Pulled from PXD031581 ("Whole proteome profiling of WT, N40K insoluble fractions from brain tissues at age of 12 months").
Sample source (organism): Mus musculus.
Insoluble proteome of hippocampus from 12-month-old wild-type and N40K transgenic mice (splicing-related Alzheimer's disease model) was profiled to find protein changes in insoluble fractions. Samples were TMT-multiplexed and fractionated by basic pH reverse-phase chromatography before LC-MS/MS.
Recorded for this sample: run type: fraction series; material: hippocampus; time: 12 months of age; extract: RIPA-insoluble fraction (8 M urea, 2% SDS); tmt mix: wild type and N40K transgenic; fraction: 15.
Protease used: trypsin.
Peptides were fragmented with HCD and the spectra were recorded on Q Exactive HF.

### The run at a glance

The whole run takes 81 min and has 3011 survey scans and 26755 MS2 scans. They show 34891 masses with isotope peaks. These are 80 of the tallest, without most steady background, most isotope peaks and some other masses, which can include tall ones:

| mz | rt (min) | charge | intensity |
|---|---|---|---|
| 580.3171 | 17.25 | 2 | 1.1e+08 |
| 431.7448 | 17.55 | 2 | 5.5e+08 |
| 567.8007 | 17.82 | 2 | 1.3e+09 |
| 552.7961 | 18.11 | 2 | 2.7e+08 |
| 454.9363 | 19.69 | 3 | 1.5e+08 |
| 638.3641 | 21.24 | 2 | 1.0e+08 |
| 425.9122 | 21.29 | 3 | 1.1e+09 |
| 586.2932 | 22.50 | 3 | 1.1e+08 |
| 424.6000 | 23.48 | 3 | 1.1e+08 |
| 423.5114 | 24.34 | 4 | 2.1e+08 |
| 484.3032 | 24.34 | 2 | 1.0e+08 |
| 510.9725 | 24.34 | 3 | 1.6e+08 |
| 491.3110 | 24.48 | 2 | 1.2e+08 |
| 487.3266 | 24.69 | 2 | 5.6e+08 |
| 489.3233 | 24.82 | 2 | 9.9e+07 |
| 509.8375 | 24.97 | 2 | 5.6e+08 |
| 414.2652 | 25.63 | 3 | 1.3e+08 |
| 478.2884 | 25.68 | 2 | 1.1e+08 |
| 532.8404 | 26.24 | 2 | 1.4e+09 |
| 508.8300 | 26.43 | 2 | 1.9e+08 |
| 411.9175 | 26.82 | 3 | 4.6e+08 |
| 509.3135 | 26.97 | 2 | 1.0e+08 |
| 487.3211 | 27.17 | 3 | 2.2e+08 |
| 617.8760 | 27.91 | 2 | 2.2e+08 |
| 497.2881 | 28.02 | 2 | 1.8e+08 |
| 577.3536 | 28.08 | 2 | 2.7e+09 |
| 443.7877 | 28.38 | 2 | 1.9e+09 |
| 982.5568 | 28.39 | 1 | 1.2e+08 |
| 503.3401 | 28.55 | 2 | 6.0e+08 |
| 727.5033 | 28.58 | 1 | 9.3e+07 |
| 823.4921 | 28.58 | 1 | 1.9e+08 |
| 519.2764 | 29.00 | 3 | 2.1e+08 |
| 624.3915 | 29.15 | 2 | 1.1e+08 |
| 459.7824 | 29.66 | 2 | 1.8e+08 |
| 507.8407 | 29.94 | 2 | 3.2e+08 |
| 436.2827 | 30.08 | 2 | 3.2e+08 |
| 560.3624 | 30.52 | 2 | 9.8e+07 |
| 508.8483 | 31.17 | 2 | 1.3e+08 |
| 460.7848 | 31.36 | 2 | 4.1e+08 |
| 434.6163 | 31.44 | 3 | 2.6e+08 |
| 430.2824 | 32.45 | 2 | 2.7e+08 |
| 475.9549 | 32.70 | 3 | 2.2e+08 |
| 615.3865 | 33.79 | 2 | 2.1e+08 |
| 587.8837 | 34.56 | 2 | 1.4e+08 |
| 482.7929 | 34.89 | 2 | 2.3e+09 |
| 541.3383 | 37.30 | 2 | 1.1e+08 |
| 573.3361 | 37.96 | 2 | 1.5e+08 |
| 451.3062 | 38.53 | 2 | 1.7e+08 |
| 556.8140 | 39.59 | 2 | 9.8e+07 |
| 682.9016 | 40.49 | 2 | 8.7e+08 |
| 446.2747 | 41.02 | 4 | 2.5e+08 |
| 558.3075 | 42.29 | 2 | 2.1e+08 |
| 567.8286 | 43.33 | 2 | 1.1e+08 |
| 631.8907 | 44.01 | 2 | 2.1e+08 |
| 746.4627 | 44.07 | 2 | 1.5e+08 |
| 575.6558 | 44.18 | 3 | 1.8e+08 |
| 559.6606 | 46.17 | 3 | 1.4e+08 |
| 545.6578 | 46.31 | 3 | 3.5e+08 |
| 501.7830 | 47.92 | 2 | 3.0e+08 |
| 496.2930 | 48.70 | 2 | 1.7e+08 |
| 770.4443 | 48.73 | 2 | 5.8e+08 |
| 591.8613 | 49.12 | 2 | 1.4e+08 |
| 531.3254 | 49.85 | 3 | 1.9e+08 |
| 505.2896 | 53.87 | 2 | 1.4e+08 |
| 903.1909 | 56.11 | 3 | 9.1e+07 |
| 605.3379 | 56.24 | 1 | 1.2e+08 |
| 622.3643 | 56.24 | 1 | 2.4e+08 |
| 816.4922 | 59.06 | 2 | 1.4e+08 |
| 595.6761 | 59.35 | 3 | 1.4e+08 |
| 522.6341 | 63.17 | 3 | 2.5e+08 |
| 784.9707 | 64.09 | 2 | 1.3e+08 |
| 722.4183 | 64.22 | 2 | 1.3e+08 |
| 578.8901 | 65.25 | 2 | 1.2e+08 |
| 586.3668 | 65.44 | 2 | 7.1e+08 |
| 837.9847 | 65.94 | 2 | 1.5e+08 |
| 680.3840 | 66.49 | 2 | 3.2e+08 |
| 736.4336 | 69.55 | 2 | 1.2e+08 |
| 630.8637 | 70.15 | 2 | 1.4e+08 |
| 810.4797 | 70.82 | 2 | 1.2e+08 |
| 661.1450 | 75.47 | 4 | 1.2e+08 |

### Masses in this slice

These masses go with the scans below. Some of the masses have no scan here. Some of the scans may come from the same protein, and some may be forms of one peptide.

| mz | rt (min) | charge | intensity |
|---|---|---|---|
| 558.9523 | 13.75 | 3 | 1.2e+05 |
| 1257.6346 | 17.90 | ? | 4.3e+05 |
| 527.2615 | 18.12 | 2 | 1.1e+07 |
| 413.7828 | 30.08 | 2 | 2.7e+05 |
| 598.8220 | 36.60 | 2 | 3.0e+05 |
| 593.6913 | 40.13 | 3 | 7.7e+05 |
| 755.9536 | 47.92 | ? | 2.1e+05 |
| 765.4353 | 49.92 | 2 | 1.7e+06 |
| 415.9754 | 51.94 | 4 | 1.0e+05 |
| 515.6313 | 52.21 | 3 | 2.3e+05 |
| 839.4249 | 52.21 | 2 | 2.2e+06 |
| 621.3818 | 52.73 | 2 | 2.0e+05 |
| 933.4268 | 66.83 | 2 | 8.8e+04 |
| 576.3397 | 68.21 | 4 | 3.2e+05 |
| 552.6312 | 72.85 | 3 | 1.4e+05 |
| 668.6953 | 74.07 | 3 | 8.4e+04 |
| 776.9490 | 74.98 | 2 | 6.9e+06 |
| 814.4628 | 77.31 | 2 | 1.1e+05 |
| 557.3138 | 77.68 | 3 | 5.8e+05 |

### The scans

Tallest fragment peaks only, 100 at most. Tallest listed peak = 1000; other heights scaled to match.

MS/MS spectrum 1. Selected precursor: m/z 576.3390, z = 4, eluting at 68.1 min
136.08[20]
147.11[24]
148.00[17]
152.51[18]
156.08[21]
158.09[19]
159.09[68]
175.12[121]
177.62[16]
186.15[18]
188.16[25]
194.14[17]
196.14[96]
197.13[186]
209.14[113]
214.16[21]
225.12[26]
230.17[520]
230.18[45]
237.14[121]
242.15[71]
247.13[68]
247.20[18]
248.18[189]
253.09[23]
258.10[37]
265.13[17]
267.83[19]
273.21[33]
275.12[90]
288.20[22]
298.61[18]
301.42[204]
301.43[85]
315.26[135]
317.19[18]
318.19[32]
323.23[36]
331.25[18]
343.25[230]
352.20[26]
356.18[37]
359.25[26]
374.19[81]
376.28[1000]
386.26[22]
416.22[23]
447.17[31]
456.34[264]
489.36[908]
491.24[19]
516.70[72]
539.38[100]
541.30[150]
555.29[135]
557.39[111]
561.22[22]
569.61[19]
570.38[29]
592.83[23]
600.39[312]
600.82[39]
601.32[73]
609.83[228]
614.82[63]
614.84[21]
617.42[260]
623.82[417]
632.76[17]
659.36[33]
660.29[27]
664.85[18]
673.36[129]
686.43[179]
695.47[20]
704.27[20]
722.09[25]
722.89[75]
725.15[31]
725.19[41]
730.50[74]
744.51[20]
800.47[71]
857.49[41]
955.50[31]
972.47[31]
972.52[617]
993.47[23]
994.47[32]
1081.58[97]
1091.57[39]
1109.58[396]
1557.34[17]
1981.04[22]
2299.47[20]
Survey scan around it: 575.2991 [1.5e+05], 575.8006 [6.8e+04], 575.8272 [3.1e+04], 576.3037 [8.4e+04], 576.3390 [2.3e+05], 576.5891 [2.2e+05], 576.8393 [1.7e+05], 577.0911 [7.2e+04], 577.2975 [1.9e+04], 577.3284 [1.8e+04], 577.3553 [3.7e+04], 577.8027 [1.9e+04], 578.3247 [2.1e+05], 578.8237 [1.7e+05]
Likeliest peptide: (tmt)-IITENGDHHVVQLQLK(tmt), 0.99
From: Plexin-A4 (Plxna4, Q80UG2)
Fragment ions: 376.28 -> y1 | 489.36 -> y2 | 617.42 -> y3 | 730.50 -> y4 | 343.25 -> b1 | 456.34 -> b2 | 557.39 -> b3 | 686.43 -> b4 | 800.47 -> b5 | 857.49 -> b6 | 972.52 -> b7 | 1109.58 -> b8 | 555.29 -> b8^2+ | 623.82 -> b9^2+ | 416.22 -> b9^3+ | 673.36 -> b10^2+ | 722.89 -> b11^2+ | 359.25 -> y1-NH3 | 600.39 -> y3-NH3 | 539.38 -> b3-H2O | 955.50 -> b7-NH3 | 1091.57 -> b8-H2O | 614.82 -> b9-H2O^2+ | 315.26 -> a1 | 1081.58 -> a8 | 209.14 -> internal HV-CO | 214.16 -> internal QL-CO | 237.14 -> internal HV | 242.15 -> internal QL | 247.13 -> internal HH-CO | 253.09 -> internal DH | 275.12 -> internal HH | 374.19 -> internal HHV | 447.17 -> internal GDHH | 230.17 -> cleaved tag

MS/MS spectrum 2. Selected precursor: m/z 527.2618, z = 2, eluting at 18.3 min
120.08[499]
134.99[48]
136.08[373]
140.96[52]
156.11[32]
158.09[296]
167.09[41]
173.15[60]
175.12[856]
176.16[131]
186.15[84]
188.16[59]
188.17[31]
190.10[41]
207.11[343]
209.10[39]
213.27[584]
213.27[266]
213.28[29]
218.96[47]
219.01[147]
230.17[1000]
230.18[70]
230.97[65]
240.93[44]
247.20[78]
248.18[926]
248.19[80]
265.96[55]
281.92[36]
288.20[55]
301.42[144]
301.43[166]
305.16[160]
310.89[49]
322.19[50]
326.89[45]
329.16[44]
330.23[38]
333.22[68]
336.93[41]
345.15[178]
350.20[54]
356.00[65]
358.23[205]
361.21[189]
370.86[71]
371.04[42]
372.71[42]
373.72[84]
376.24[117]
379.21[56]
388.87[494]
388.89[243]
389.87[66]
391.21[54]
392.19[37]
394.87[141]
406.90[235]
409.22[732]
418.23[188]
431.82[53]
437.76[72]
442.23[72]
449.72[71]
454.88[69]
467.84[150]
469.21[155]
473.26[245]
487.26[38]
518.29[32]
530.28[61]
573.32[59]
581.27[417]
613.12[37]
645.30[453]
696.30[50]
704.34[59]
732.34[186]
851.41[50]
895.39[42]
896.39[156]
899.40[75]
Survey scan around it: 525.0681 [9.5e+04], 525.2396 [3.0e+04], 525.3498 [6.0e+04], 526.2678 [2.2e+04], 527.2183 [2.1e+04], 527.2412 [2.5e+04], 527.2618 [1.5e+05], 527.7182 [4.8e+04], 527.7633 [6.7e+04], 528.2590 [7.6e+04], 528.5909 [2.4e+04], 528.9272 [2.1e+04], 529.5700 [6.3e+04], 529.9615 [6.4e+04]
Likeliest peptide: (tmt)-QDGDSFR, 0.99
From: Cytoplasmic dynein 1 heavy chain 1 (Dync1h1, Q9JHU4)
Fragment ions: 175.12 -> y1 | 322.19 -> y2 | 409.22 -> y3 | 581.27 -> y5 | 696.30 -> y6 | 358.23 -> b1 | 473.26 -> b2 | 530.28 -> b3 | 645.30 -> b4 | 732.34 -> b5 | 158.09 -> y1-NH3 | 305.16 -> y2-NH3 | 391.21 -> y3-H2O | 392.19 -> y3-NH3 | 330.23 -> a1 | 704.34 -> a5 | 120.08 -> imm F | 230.17 -> cleaved tag

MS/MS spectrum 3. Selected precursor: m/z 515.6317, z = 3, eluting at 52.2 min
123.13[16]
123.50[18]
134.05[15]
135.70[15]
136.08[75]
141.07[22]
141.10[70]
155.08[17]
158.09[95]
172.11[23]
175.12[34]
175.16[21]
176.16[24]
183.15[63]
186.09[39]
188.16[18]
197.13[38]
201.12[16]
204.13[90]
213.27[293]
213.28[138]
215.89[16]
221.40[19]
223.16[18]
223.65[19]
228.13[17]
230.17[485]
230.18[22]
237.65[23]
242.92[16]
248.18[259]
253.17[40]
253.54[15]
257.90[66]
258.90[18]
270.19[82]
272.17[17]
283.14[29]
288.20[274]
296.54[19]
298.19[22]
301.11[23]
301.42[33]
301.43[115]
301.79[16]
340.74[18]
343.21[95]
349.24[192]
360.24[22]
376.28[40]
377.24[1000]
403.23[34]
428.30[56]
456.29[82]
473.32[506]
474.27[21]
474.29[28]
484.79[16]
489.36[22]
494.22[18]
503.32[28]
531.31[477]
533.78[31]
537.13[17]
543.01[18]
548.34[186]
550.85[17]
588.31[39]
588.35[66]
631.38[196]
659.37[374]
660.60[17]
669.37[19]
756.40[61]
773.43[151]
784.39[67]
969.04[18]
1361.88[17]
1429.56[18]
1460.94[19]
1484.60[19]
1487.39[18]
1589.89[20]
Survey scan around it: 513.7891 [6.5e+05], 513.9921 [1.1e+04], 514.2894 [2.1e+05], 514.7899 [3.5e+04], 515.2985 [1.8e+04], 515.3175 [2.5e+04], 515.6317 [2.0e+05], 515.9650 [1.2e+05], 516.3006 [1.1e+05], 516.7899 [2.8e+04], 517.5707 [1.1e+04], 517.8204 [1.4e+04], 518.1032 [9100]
Likeliest peptide: unassigned

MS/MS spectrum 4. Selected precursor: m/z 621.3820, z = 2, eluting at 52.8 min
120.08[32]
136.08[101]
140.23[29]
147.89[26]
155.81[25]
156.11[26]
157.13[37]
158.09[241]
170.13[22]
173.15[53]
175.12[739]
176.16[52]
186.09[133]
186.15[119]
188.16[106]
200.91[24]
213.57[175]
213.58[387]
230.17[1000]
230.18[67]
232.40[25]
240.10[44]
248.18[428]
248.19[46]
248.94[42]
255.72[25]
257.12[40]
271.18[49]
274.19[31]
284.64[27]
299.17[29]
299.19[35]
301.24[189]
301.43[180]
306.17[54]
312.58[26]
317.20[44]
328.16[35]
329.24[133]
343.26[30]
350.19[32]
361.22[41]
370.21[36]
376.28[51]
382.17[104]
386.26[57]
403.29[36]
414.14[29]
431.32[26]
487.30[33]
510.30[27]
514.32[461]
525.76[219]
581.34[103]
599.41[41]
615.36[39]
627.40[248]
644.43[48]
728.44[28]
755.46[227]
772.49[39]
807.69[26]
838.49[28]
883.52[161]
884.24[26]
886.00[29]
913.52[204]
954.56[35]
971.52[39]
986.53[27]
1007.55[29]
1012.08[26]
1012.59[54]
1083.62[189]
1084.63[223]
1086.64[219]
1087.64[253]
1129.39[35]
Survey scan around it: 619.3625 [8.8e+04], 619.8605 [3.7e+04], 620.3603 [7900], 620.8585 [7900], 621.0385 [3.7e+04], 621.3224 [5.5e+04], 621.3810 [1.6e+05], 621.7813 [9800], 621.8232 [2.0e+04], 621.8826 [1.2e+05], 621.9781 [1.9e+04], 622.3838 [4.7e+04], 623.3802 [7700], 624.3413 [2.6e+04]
Likeliest peptide: (tmt)-VGQLQQALR, 0.99
From: Centrosomal protein kizuna (Kiz, Q3UXL4)
Fragment ions: 175.12 -> y1 | 487.30 -> y4 | 615.36 -> y5 | 728.44 -> y6 | 913.52 -> y8 | 329.24 -> b1 | 386.26 -> b2 | 514.32 -> b3 | 627.40 -> b4 | 755.46 -> b5 | 883.52 -> b6 | 954.56 -> b7 | 158.09 -> y1-NH3 | 271.18 -> y2-NH3 | 301.24 -> a1 | 599.41 -> a4 | 299.17 -> internal GQL | 328.16 -> internal QQA | 370.21 -> internal QLQ | 230.17 -> cleaved tag

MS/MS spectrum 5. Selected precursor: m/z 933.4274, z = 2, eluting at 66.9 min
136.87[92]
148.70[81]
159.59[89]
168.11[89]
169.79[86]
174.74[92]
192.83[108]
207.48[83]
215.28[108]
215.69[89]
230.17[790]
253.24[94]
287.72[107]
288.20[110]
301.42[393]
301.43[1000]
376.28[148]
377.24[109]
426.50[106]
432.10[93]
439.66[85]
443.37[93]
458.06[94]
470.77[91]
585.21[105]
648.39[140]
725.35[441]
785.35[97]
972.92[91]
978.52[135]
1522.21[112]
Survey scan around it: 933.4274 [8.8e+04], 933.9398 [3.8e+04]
Likeliest peptide: no confident match

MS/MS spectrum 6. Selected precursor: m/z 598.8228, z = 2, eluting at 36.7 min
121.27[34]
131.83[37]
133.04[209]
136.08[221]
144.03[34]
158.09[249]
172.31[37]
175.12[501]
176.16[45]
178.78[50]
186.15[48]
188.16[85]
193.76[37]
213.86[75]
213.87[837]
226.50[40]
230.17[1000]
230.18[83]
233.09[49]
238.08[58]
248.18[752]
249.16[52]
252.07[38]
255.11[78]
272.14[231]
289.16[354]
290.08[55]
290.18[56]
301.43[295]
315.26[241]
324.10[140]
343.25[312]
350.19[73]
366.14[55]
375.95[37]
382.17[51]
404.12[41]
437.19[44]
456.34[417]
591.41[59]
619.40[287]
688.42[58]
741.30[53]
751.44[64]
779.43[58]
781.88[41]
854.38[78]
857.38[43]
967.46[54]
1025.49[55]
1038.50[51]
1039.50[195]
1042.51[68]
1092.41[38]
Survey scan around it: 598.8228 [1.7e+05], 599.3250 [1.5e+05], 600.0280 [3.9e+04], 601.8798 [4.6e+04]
Likeliest peptide: (tmt)-LLYC(cam)ENR, 0.85; else (tmt)-IIYC(cam)ENR, 0.15
Mass alone cannot separate the I and L versions.
From: Low-density lipoprotein receptor-related protein 1B (Lrp1b, Q9JI18) (or a close relative)
Fragment ions for the leading candidate: 175.12 -> y1 | 289.16 -> y2 | 741.30 -> y5 | 854.38 -> y6 | 343.25 -> b1 | 456.34 -> b2 | 619.40 -> b3 | 779.43 -> b4 | 158.09 -> y1-NH3 | 272.14 -> y2-NH3 | 315.26 -> a1 | 591.41 -> a3 | 751.44 -> a4 | 404.12 -> internal C(cam)EN | 437.19 -> internal LYC(cam) | 133.04 -> imm C(cam) | 136.08 -> imm Y | 230.17 -> cleaved tag

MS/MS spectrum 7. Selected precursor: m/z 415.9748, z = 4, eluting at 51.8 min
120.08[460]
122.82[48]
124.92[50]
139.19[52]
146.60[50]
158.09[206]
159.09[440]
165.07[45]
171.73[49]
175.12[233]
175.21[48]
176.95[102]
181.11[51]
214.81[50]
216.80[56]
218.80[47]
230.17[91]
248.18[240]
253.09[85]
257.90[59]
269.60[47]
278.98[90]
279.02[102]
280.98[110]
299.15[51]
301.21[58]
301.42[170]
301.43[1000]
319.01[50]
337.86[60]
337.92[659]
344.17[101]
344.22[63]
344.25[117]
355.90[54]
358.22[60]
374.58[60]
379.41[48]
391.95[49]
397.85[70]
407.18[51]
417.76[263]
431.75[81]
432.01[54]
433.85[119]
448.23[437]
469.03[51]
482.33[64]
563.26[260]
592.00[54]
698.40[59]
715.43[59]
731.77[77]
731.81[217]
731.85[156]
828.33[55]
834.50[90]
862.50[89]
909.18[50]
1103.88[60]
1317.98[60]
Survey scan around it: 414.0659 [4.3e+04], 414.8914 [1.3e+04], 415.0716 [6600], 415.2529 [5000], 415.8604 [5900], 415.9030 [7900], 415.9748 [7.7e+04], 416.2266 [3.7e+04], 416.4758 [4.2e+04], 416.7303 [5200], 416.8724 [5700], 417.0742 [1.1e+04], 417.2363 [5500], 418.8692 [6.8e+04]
Likeliest peptide: (tmt)-RLESFVHDSWR, 0.98
From: Large ribosomal subunit protein uL30-like 1 (Rpl7l1, Q9D8M4)
Fragment ions: 175.12 -> y1 | 448.23 -> y3 | 563.26 -> y4 | 715.43 -> b4 | 358.22 -> b4^2+ | 862.50 -> b5 | 431.75 -> b5^2+ | 158.09 -> y1-NH3 | 344.17 -> y2-NH3 | 482.33 -> b2-NH3 | 698.40 -> b4-NH3 | 834.50 -> a5 | 120.08 -> imm F | 159.09 -> imm W | 230.17 -> cleaved tag

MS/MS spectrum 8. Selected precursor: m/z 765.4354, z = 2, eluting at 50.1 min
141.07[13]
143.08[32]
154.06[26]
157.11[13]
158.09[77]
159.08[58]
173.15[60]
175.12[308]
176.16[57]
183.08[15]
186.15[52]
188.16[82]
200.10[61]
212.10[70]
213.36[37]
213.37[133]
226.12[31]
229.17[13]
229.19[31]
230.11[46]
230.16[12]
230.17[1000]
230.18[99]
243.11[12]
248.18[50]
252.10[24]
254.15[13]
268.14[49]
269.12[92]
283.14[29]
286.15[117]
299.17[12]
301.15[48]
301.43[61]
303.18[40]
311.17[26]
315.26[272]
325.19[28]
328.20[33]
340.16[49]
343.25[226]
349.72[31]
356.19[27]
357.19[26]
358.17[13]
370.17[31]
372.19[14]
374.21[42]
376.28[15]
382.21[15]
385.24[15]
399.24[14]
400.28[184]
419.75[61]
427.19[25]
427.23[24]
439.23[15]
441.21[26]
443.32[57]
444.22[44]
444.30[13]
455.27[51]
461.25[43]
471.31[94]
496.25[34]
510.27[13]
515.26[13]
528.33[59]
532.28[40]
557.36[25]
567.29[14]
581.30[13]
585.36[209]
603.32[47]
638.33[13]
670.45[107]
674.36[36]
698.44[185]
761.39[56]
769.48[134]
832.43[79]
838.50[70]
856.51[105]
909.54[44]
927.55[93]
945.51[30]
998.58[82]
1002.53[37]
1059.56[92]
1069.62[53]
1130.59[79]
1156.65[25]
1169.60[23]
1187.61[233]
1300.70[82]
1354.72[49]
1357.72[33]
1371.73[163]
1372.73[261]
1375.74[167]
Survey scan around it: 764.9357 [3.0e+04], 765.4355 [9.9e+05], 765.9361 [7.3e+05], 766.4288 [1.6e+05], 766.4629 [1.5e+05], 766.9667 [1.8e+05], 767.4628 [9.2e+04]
Likeliest peptide: (tmt)-LGAGGLASAAASAQR, 0.99
From: Proline-rich transmembrane protein 1 (Prrt1, O35449)
Fragment ions: 175.12 -> y1 | 303.18 -> y2 | 374.21 -> y3 | 461.25 -> y4 | 532.28 -> y5 | 603.32 -> y6 | 674.36 -> y7 | 761.39 -> y8 | 832.43 -> y9 | 945.51 -> y10 | 1002.53 -> y11 | 1059.56 -> y12 | 1130.59 -> y13 | 1187.61 -> y14 | 343.25 -> b1 | 400.28 -> b2 | 471.31 -> b3 | 528.33 -> b4 | 585.36 -> b5 | 698.44 -> b6 | 769.48 -> b7 | 856.51 -> b8 | 927.55 -> b9 | 998.58 -> b10 | 1069.62 -> b11 | 1156.65 -> b12 | 157.11 -> y1-H2O | 158.09 -> y1-NH3 | 286.15 -> y2-NH3 | 357.19 -> y3-NH3 | 444.22 -> y4-NH3 | 515.26 -> y5-NH3 | 1169.60 -> y14-H2O | 838.50 -> b8-H2O | 909.54 -> b9-H2O | 315.26 -> a1 | 443.32 -> a3 | 557.36 -> a5 | 670.45 -> a6 | 141.07 -> internal AS-H2O | 143.08 -> internal AA | 159.08 -> internal AS | 200.10 -> internal AQ | 212.10 -> internal ASA-H2O | 230.11 -> internal ASA | 243.11 -> internal GAGG | 299.17 -> internal AGGL | 301.15 -> internal ASAA | 358.17 -> internal ASAQ | 230.17 -> cleaved tag

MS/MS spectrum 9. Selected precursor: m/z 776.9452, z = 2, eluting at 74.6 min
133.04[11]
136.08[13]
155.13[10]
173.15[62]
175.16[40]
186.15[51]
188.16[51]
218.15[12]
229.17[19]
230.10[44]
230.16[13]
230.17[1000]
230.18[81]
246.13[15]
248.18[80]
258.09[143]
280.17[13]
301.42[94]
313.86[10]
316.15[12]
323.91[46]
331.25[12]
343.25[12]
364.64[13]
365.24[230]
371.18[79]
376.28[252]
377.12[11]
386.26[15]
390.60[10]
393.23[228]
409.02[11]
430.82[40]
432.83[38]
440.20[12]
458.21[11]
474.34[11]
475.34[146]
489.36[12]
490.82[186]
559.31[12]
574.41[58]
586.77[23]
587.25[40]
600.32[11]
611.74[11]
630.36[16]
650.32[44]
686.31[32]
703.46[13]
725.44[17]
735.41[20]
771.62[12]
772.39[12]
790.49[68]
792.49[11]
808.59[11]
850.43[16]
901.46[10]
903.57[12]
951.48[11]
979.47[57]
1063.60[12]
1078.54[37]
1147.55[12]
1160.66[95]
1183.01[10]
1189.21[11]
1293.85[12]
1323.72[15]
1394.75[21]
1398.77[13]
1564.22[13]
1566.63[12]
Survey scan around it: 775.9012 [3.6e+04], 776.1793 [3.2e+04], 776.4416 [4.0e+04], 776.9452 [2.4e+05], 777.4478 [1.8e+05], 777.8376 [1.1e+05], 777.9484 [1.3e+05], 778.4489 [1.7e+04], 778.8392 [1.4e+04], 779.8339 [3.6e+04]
Likeliest peptide: (tmt)-YPC(cam)LSEVVK(tmt), 0.99
From: 5'-3' exoribonuclease 1 (Xrn1, P97789)
Fragment ions: 376.28 -> y1 | 475.34 -> y2 | 574.41 -> y3 | 703.46 -> y4 | 790.49 -> y5 | 903.57 -> y6 | 1063.60 -> y7 | 1160.66 -> y8 | 393.23 -> b1 | 650.32 -> b3 | 850.43 -> b5 | 979.47 -> b6 | 1078.54 -> b7 | 365.24 -> a1 | 951.48 -> a6 | 316.15 -> internal SEV | 371.18 -> internal PC(cam)L | 458.21 -> internal PC(cam)LS | 587.25 -> internal PC(cam)LSE | 686.31 -> internal PC(cam)LSEV | 133.04 -> imm C(cam) | 136.08 -> imm Y | 230.17 -> cleaved tag

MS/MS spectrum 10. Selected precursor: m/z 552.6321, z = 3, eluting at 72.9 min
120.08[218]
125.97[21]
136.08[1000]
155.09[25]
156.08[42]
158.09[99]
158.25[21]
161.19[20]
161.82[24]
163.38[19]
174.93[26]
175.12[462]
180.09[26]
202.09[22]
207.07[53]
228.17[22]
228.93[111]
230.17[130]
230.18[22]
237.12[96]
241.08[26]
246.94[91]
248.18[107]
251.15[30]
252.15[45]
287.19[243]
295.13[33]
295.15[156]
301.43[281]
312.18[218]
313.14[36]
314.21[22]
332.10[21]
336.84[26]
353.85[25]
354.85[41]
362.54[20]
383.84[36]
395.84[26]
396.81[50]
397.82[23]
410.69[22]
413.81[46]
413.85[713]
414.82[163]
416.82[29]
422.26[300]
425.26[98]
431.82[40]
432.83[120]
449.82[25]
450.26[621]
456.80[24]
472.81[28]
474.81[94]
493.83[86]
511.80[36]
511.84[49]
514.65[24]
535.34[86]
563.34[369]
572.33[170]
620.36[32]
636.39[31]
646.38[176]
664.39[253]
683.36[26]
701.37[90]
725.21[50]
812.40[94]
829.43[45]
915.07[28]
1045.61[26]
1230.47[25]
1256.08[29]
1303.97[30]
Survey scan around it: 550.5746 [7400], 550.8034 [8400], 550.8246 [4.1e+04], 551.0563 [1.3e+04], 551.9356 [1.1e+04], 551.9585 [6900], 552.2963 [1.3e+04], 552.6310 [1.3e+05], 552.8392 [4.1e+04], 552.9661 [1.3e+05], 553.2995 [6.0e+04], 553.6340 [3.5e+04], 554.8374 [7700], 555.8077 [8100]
Likeliest peptide: (tmt)-GYITYQEFLHR, 0.99
From: EF-hand calcium-binding domain-containing protein 6 (Efcab6, Q6P1E8)
Fragment ions: 175.12 -> y1 | 312.18 -> y2 | 425.26 -> y3 | 572.33 -> y4 | 701.37 -> y5 | 829.43 -> y6 | 287.19 -> b1 | 450.26 -> b2 | 563.34 -> b3 | 664.39 -> b4 | 158.09 -> y1-NH3 | 295.15 -> y2-NH3 | 683.36 -> y5-H2O | 812.40 -> y6-NH3 | 646.38 -> b4-H2O | 422.26 -> a2 | 535.34 -> a3 | 636.39 -> a4 | 251.15 -> internal LH | 120.08 -> imm F | 136.08 -> imm Y | 230.17 -> cleaved tag

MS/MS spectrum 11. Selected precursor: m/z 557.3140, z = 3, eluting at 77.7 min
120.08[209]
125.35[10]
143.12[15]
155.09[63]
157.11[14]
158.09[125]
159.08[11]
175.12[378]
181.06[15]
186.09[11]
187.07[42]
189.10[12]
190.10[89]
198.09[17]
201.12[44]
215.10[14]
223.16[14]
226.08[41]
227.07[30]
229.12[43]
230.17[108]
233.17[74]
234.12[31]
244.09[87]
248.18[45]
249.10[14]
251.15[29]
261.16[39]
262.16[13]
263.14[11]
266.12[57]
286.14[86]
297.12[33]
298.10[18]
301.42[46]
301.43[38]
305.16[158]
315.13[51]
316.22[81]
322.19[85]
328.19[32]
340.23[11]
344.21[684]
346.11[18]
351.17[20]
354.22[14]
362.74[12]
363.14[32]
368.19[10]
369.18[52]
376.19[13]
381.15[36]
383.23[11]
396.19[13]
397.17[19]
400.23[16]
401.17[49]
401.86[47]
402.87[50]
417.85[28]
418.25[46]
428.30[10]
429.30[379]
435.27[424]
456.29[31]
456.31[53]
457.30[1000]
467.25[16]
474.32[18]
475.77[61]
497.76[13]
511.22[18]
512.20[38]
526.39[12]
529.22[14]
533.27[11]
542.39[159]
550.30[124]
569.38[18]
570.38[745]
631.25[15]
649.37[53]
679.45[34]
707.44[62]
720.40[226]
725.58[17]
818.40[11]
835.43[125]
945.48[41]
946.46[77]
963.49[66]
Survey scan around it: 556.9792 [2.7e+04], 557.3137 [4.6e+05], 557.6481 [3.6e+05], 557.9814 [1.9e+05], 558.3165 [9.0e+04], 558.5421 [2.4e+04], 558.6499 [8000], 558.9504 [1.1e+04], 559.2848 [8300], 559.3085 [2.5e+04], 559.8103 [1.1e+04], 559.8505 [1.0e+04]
Likeliest peptide: (tmt)-NLLHQDAVDLFR, 0.99
From: Synaptojanin-2-binding protein (Synj2bp, Q9D6K5)
Fragment ions: 175.12 -> y1 | 322.19 -> y2 | 435.27 -> y3 | 550.30 -> y4 | 649.37 -> y5 | 720.40 -> y6 | 835.43 -> y7 | 963.49 -> y8 | 344.21 -> b1 | 457.30 -> b2 | 570.38 -> b3 | 707.44 -> b4 | 354.22 -> b4^2+ | 475.77 -> b6^2+ | 157.11 -> y1-H2O | 158.09 -> y1-NH3 | 305.16 -> y2-NH3 | 533.27 -> y4-NH3 | 818.40 -> y7-NH3 | 945.48 -> y8-H2O | 946.46 -> y8-NH3 | 467.25 -> b6-NH3^2+ | 316.22 -> a1 | 429.30 -> a2 | 542.39 -> a3 | 679.45 -> a4 | 159.08 -> internal DA-CO | 187.07 -> internal DA | 201.12 -> internal DL-CO | 215.10 -> internal VD | 223.16 -> internal LH-CO | 229.12 -> internal DL | 233.17 -> internal LF-CO | 244.09 -> internal QD | 251.15 -> internal LH | 261.16 -> internal LF | 266.12 -> internal HQ | 286.14 -> internal DAV | 315.13 -> internal QDA | 328.19 -> internal VDL | 376.19 -> internal DLF | 381.15 -> internal HQD | 401.17 -> internal DAVD | 120.08 -> imm F | 230.17 -> cleaved tag

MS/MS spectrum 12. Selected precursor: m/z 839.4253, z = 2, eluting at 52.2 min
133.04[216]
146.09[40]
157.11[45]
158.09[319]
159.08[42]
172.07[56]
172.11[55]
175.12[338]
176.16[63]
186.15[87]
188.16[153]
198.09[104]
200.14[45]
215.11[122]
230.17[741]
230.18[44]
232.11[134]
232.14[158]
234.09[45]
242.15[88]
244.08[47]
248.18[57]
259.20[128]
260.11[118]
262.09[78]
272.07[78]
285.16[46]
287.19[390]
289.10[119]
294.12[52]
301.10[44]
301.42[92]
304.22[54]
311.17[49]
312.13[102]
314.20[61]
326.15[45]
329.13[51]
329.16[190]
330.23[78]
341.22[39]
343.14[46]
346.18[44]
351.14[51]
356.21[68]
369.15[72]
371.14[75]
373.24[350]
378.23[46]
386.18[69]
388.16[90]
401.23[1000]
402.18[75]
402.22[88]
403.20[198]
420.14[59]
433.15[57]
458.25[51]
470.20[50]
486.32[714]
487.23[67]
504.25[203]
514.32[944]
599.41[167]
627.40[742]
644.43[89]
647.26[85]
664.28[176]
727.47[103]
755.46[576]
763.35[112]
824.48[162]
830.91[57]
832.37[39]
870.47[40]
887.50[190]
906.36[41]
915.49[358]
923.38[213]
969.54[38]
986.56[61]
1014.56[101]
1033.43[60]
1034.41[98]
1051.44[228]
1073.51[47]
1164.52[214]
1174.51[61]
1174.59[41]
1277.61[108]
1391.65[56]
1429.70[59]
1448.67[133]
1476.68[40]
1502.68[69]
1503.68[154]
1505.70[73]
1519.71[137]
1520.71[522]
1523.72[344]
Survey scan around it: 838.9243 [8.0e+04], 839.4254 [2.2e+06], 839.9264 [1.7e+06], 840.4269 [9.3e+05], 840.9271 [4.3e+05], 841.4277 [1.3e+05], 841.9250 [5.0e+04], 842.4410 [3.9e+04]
Likeliest peptide: (tmt)-GNLLQC(cam)VC(cam)TGNGR, 0.99
From: Fibronectin (Fn1, P11276)
Fragment ions: 175.12 -> y1 | 232.14 -> y2 | 346.18 -> y3 | 403.20 -> y4 | 504.25 -> y5 | 664.28 -> y6 | 763.35 -> y7 | 923.38 -> y8 | 1051.44 -> y9 | 1164.52 -> y10 | 1277.61 -> y11 | 1391.65 -> y12 | 287.19 -> b1 | 401.23 -> b2 | 514.32 -> b3 | 627.40 -> b4 | 755.46 -> b5 | 915.49 -> b6 | 1014.56 -> b7 | 1174.59 -> b8 | 157.11 -> y1-H2O | 158.09 -> y1-NH3 | 215.11 -> y2-NH3 | 329.16 -> y3-NH3 | 386.18 -> y4-NH3 | 487.23 -> y5-NH3 | 647.26 -> y6-NH3 | 906.36 -> y8-NH3 | 1033.43 -> y9-H2O | 1034.41 -> y9-NH3 | 259.20 -> a1 | 373.24 -> a2 | 486.32 -> a3 | 599.41 -> a4 | 727.47 -> a5 | 887.50 -> a6 | 986.56 -> a7 | 830.91 -> precursor-NH3^2+ | 159.08 -> internal TG | 172.07 -> internal GN | 232.11 -> internal C(cam)V-CO | 234.09 -> internal C(cam)T-CO | 242.15 -> internal LQ | 244.08 -> internal C(cam)T-H2O | 260.11 -> internal C(cam)V | 262.09 -> internal C(cam)T | 289.10 -> internal QC(cam) | 341.22 -> internal NLL | 388.16 -> internal QC(cam)V | 402.18 -> internal LQC(cam) | 420.14 -> internal C(cam)VC(cam) | 433.15 -> internal C(cam)TGN | 133.04 -> imm C(cam) | 230.17 -> cleaved tag

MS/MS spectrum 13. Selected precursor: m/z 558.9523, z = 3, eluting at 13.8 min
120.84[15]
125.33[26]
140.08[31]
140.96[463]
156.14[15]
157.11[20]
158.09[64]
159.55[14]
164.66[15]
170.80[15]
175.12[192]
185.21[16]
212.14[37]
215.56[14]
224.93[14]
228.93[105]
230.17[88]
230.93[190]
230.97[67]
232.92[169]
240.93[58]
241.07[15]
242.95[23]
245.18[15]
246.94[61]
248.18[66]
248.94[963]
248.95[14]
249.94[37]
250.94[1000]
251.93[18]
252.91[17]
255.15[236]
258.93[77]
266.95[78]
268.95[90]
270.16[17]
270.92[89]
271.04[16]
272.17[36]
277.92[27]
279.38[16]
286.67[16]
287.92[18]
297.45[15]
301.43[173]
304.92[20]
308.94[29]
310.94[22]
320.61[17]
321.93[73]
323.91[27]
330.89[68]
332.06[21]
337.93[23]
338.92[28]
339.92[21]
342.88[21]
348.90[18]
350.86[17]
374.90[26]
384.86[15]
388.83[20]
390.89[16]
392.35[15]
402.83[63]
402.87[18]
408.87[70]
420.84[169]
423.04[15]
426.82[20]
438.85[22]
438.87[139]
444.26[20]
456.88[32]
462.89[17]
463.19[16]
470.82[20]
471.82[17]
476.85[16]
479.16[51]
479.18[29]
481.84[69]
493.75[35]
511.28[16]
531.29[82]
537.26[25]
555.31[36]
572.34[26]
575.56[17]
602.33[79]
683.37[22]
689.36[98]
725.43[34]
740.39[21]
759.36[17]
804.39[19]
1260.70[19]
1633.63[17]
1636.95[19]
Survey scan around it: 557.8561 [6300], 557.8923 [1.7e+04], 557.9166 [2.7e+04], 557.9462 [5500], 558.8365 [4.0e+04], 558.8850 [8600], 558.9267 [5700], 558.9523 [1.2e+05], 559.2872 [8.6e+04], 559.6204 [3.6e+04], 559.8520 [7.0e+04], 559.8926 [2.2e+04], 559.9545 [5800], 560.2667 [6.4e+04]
Likeliest peptide: (tmt)-ARDQGNDSASTAPR, 0.99
From: Oxidation resistance protein 1 (Oxr1, Q4KMM3)
Fragment ions: 175.12 -> y1 | 272.17 -> y2 | 444.26 -> y4 | 531.29 -> y5 | 602.33 -> y6 | 689.36 -> y7 | 804.39 -> y8 | 572.34 -> b3 | 286.67 -> b3^2+ | 493.75 -> b7^2+ | 537.26 -> b8^2+ | 157.11 -> y1-H2O | 158.09 -> y1-NH3 | 255.15 -> y2-NH3 | 555.31 -> b3-NH3 | 683.37 -> b4-NH3 | 740.39 -> b5-NH3 | 230.17 -> cleaved tag

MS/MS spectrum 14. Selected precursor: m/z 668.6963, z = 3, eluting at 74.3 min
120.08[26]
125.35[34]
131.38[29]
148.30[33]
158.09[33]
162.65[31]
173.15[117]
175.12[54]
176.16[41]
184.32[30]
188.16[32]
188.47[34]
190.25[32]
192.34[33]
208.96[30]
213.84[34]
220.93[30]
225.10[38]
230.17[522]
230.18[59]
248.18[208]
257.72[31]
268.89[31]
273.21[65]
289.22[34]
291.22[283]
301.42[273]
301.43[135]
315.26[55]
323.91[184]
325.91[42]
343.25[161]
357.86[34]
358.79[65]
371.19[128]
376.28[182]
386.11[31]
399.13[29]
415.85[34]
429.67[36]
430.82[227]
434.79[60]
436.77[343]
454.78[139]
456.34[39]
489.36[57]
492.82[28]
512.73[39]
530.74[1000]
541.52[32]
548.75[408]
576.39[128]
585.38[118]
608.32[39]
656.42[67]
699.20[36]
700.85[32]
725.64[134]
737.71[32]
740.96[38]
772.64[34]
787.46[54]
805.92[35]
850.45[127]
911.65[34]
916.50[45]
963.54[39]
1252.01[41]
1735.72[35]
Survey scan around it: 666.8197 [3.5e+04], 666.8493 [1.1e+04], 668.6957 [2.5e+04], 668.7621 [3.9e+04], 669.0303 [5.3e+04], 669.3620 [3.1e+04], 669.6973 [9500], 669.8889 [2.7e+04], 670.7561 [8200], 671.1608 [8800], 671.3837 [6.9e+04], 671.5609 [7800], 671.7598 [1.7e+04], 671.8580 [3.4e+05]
Likeliest peptide: (tmt)-LLEAMETC(cam)NHSLK(tmt), 0.90
From: 5'-3' exoribonuclease 1 (Xrn1, P97789)
Fragment ions: 376.28 -> y1 | 489.36 -> y2 | 576.39 -> y3 | 343.25 -> b1 | 456.34 -> b2 | 585.38 -> b3 | 656.42 -> b4 | 787.46 -> b5 | 916.50 -> b6 | 315.26 -> a1 | 230.17 -> cleaved tag

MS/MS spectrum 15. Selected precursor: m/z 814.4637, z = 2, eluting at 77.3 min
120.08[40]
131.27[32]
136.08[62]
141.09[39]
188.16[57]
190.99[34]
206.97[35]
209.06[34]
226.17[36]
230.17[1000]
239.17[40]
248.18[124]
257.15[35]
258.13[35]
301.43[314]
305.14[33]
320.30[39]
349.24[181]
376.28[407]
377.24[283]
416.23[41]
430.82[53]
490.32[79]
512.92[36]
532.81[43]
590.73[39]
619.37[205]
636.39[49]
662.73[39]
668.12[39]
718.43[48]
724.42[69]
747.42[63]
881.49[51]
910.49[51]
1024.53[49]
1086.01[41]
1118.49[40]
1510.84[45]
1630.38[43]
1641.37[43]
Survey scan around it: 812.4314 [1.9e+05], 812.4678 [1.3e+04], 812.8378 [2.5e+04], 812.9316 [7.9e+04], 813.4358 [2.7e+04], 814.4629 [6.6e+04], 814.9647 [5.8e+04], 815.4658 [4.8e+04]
Likeliest peptide: (tmt)-FLEQYNIDK(tmt), 0.99
From: EF-hand calcium-binding domain-containing protein 6 (Efcab6, Q6P1E8)
Fragment ions: 376.28 -> y1 | 718.43 -> y4 | 881.49 -> y5 | 377.24 -> b1 | 490.32 -> b2 | 619.37 -> b3 | 747.42 -> b4 | 910.49 -> b5 | 1024.53 -> b6 | 349.24 -> a1 | 120.08 -> imm F | 136.08 -> imm Y | 230.17 -> cleaved tag

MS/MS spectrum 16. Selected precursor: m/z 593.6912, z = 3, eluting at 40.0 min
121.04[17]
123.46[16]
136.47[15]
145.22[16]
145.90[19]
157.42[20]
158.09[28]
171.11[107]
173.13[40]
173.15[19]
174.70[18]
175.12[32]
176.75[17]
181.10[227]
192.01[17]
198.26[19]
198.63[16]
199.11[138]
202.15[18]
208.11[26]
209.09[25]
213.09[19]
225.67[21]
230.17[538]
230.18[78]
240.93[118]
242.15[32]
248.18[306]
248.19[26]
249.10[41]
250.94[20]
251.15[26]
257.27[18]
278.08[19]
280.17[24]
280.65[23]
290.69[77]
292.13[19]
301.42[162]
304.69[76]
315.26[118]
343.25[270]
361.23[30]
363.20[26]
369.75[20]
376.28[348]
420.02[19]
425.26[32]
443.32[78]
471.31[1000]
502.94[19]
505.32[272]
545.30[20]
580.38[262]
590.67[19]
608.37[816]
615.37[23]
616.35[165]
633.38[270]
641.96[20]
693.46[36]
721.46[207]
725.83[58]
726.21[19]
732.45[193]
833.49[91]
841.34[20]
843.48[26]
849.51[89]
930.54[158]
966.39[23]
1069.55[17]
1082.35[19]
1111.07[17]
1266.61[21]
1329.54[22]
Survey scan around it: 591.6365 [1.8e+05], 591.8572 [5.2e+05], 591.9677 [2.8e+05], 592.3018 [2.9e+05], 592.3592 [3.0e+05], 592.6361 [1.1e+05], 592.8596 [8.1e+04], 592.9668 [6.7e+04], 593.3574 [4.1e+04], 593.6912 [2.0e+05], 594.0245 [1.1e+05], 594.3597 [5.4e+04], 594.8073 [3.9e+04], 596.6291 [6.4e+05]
Likeliest peptide: (tmt)-IQHLQPTVQEK(tmt), 0.99
From: a variant or close relative of 5'-3' exoribonuclease 1 (Xrn1, P97789)
Fragment ions: 376.28 -> y1 | 505.32 -> y2 | 633.38 -> y3 | 732.45 -> y4 | 833.49 -> y5 | 930.54 -> y6 | 343.25 -> b1 | 471.31 -> b2 | 608.37 -> b3 | 304.69 -> b3^2+ | 721.46 -> b4 | 361.23 -> b4^2+ | 849.51 -> b5 | 425.26 -> b5^2+ | 615.37 -> y3-H2O | 616.35 -> y3-NH3 | 315.26 -> a1 | 443.32 -> a2 | 580.38 -> a3 | 693.46 -> a4 | 171.11 -> internal PT-CO | 181.10 -> internal PT-H2O | 199.11 -> internal PT | 242.15 -> internal LQ | 251.15 -> internal HL | 230.17 -> cleaved tag

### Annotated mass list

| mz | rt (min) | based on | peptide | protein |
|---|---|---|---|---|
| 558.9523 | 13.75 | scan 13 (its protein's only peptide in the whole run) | (tmt)-ARDQGNDSASTAPR | Oxr1 (rests on one peptide) |
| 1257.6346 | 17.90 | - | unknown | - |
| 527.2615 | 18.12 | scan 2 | (tmt)-QDGDSFR | Dync1h1 |
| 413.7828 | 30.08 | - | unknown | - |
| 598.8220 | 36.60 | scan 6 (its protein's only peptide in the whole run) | (tmt)-LLYC(cam)ENR | Lrp1b (or a close relative) (rests on one peptide) |
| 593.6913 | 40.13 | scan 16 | (tmt)-IQHLQPTVQEK(tmt) | a variant or close relative of Xrn1 |
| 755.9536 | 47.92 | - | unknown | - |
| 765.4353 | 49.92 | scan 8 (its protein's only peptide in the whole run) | (tmt)-LGAGGLASAAASAQR | Prrt1 (rests on one peptide) |
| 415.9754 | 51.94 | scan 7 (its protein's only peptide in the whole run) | (tmt)-RLESFVHDSWR | Rpl7l1 (rests on one peptide) |
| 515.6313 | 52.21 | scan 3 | unknown | - |
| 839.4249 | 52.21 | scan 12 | (tmt)-GNLLQC(cam)VC(cam)TGNGR | Fn1 |
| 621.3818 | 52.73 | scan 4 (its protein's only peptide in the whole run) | (tmt)-VGQLQQALR | Kiz (rests on one peptide) |
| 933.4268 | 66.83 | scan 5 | unknown | - |
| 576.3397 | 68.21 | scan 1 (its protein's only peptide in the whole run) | (tmt)-IITENGDHHVVQLQLK(tmt) | Plxna4 (rests on one peptide) |
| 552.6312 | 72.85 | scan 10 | (tmt)-GYITYQEFLHR | Efcab6 |
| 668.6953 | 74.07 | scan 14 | (tmt)-LLEAMETC(cam)NHSLK(tmt) | Xrn1 |
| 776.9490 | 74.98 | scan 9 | (tmt)-YPC(cam)LSEVVK(tmt) | Xrn1 |
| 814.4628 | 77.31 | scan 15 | (tmt)-FLEQYNIDK(tmt) | Efcab6 |
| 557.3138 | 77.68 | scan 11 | (tmt)-NLLHQDAVDLFR | Synj2bp |

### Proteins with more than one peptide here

- Scans 9, 14 and 16: 3 peptides of 5'-3' exoribonuclease 1 (Xrn1, P97789) or of its close relatives.
- Scans 10 and 15: 2 peptides of EF-hand calcium-binding domain-containing protein 6 (Efcab6, Q6P1E8). These scans cover residues 241-249 and 923-933 of its 1516 residues.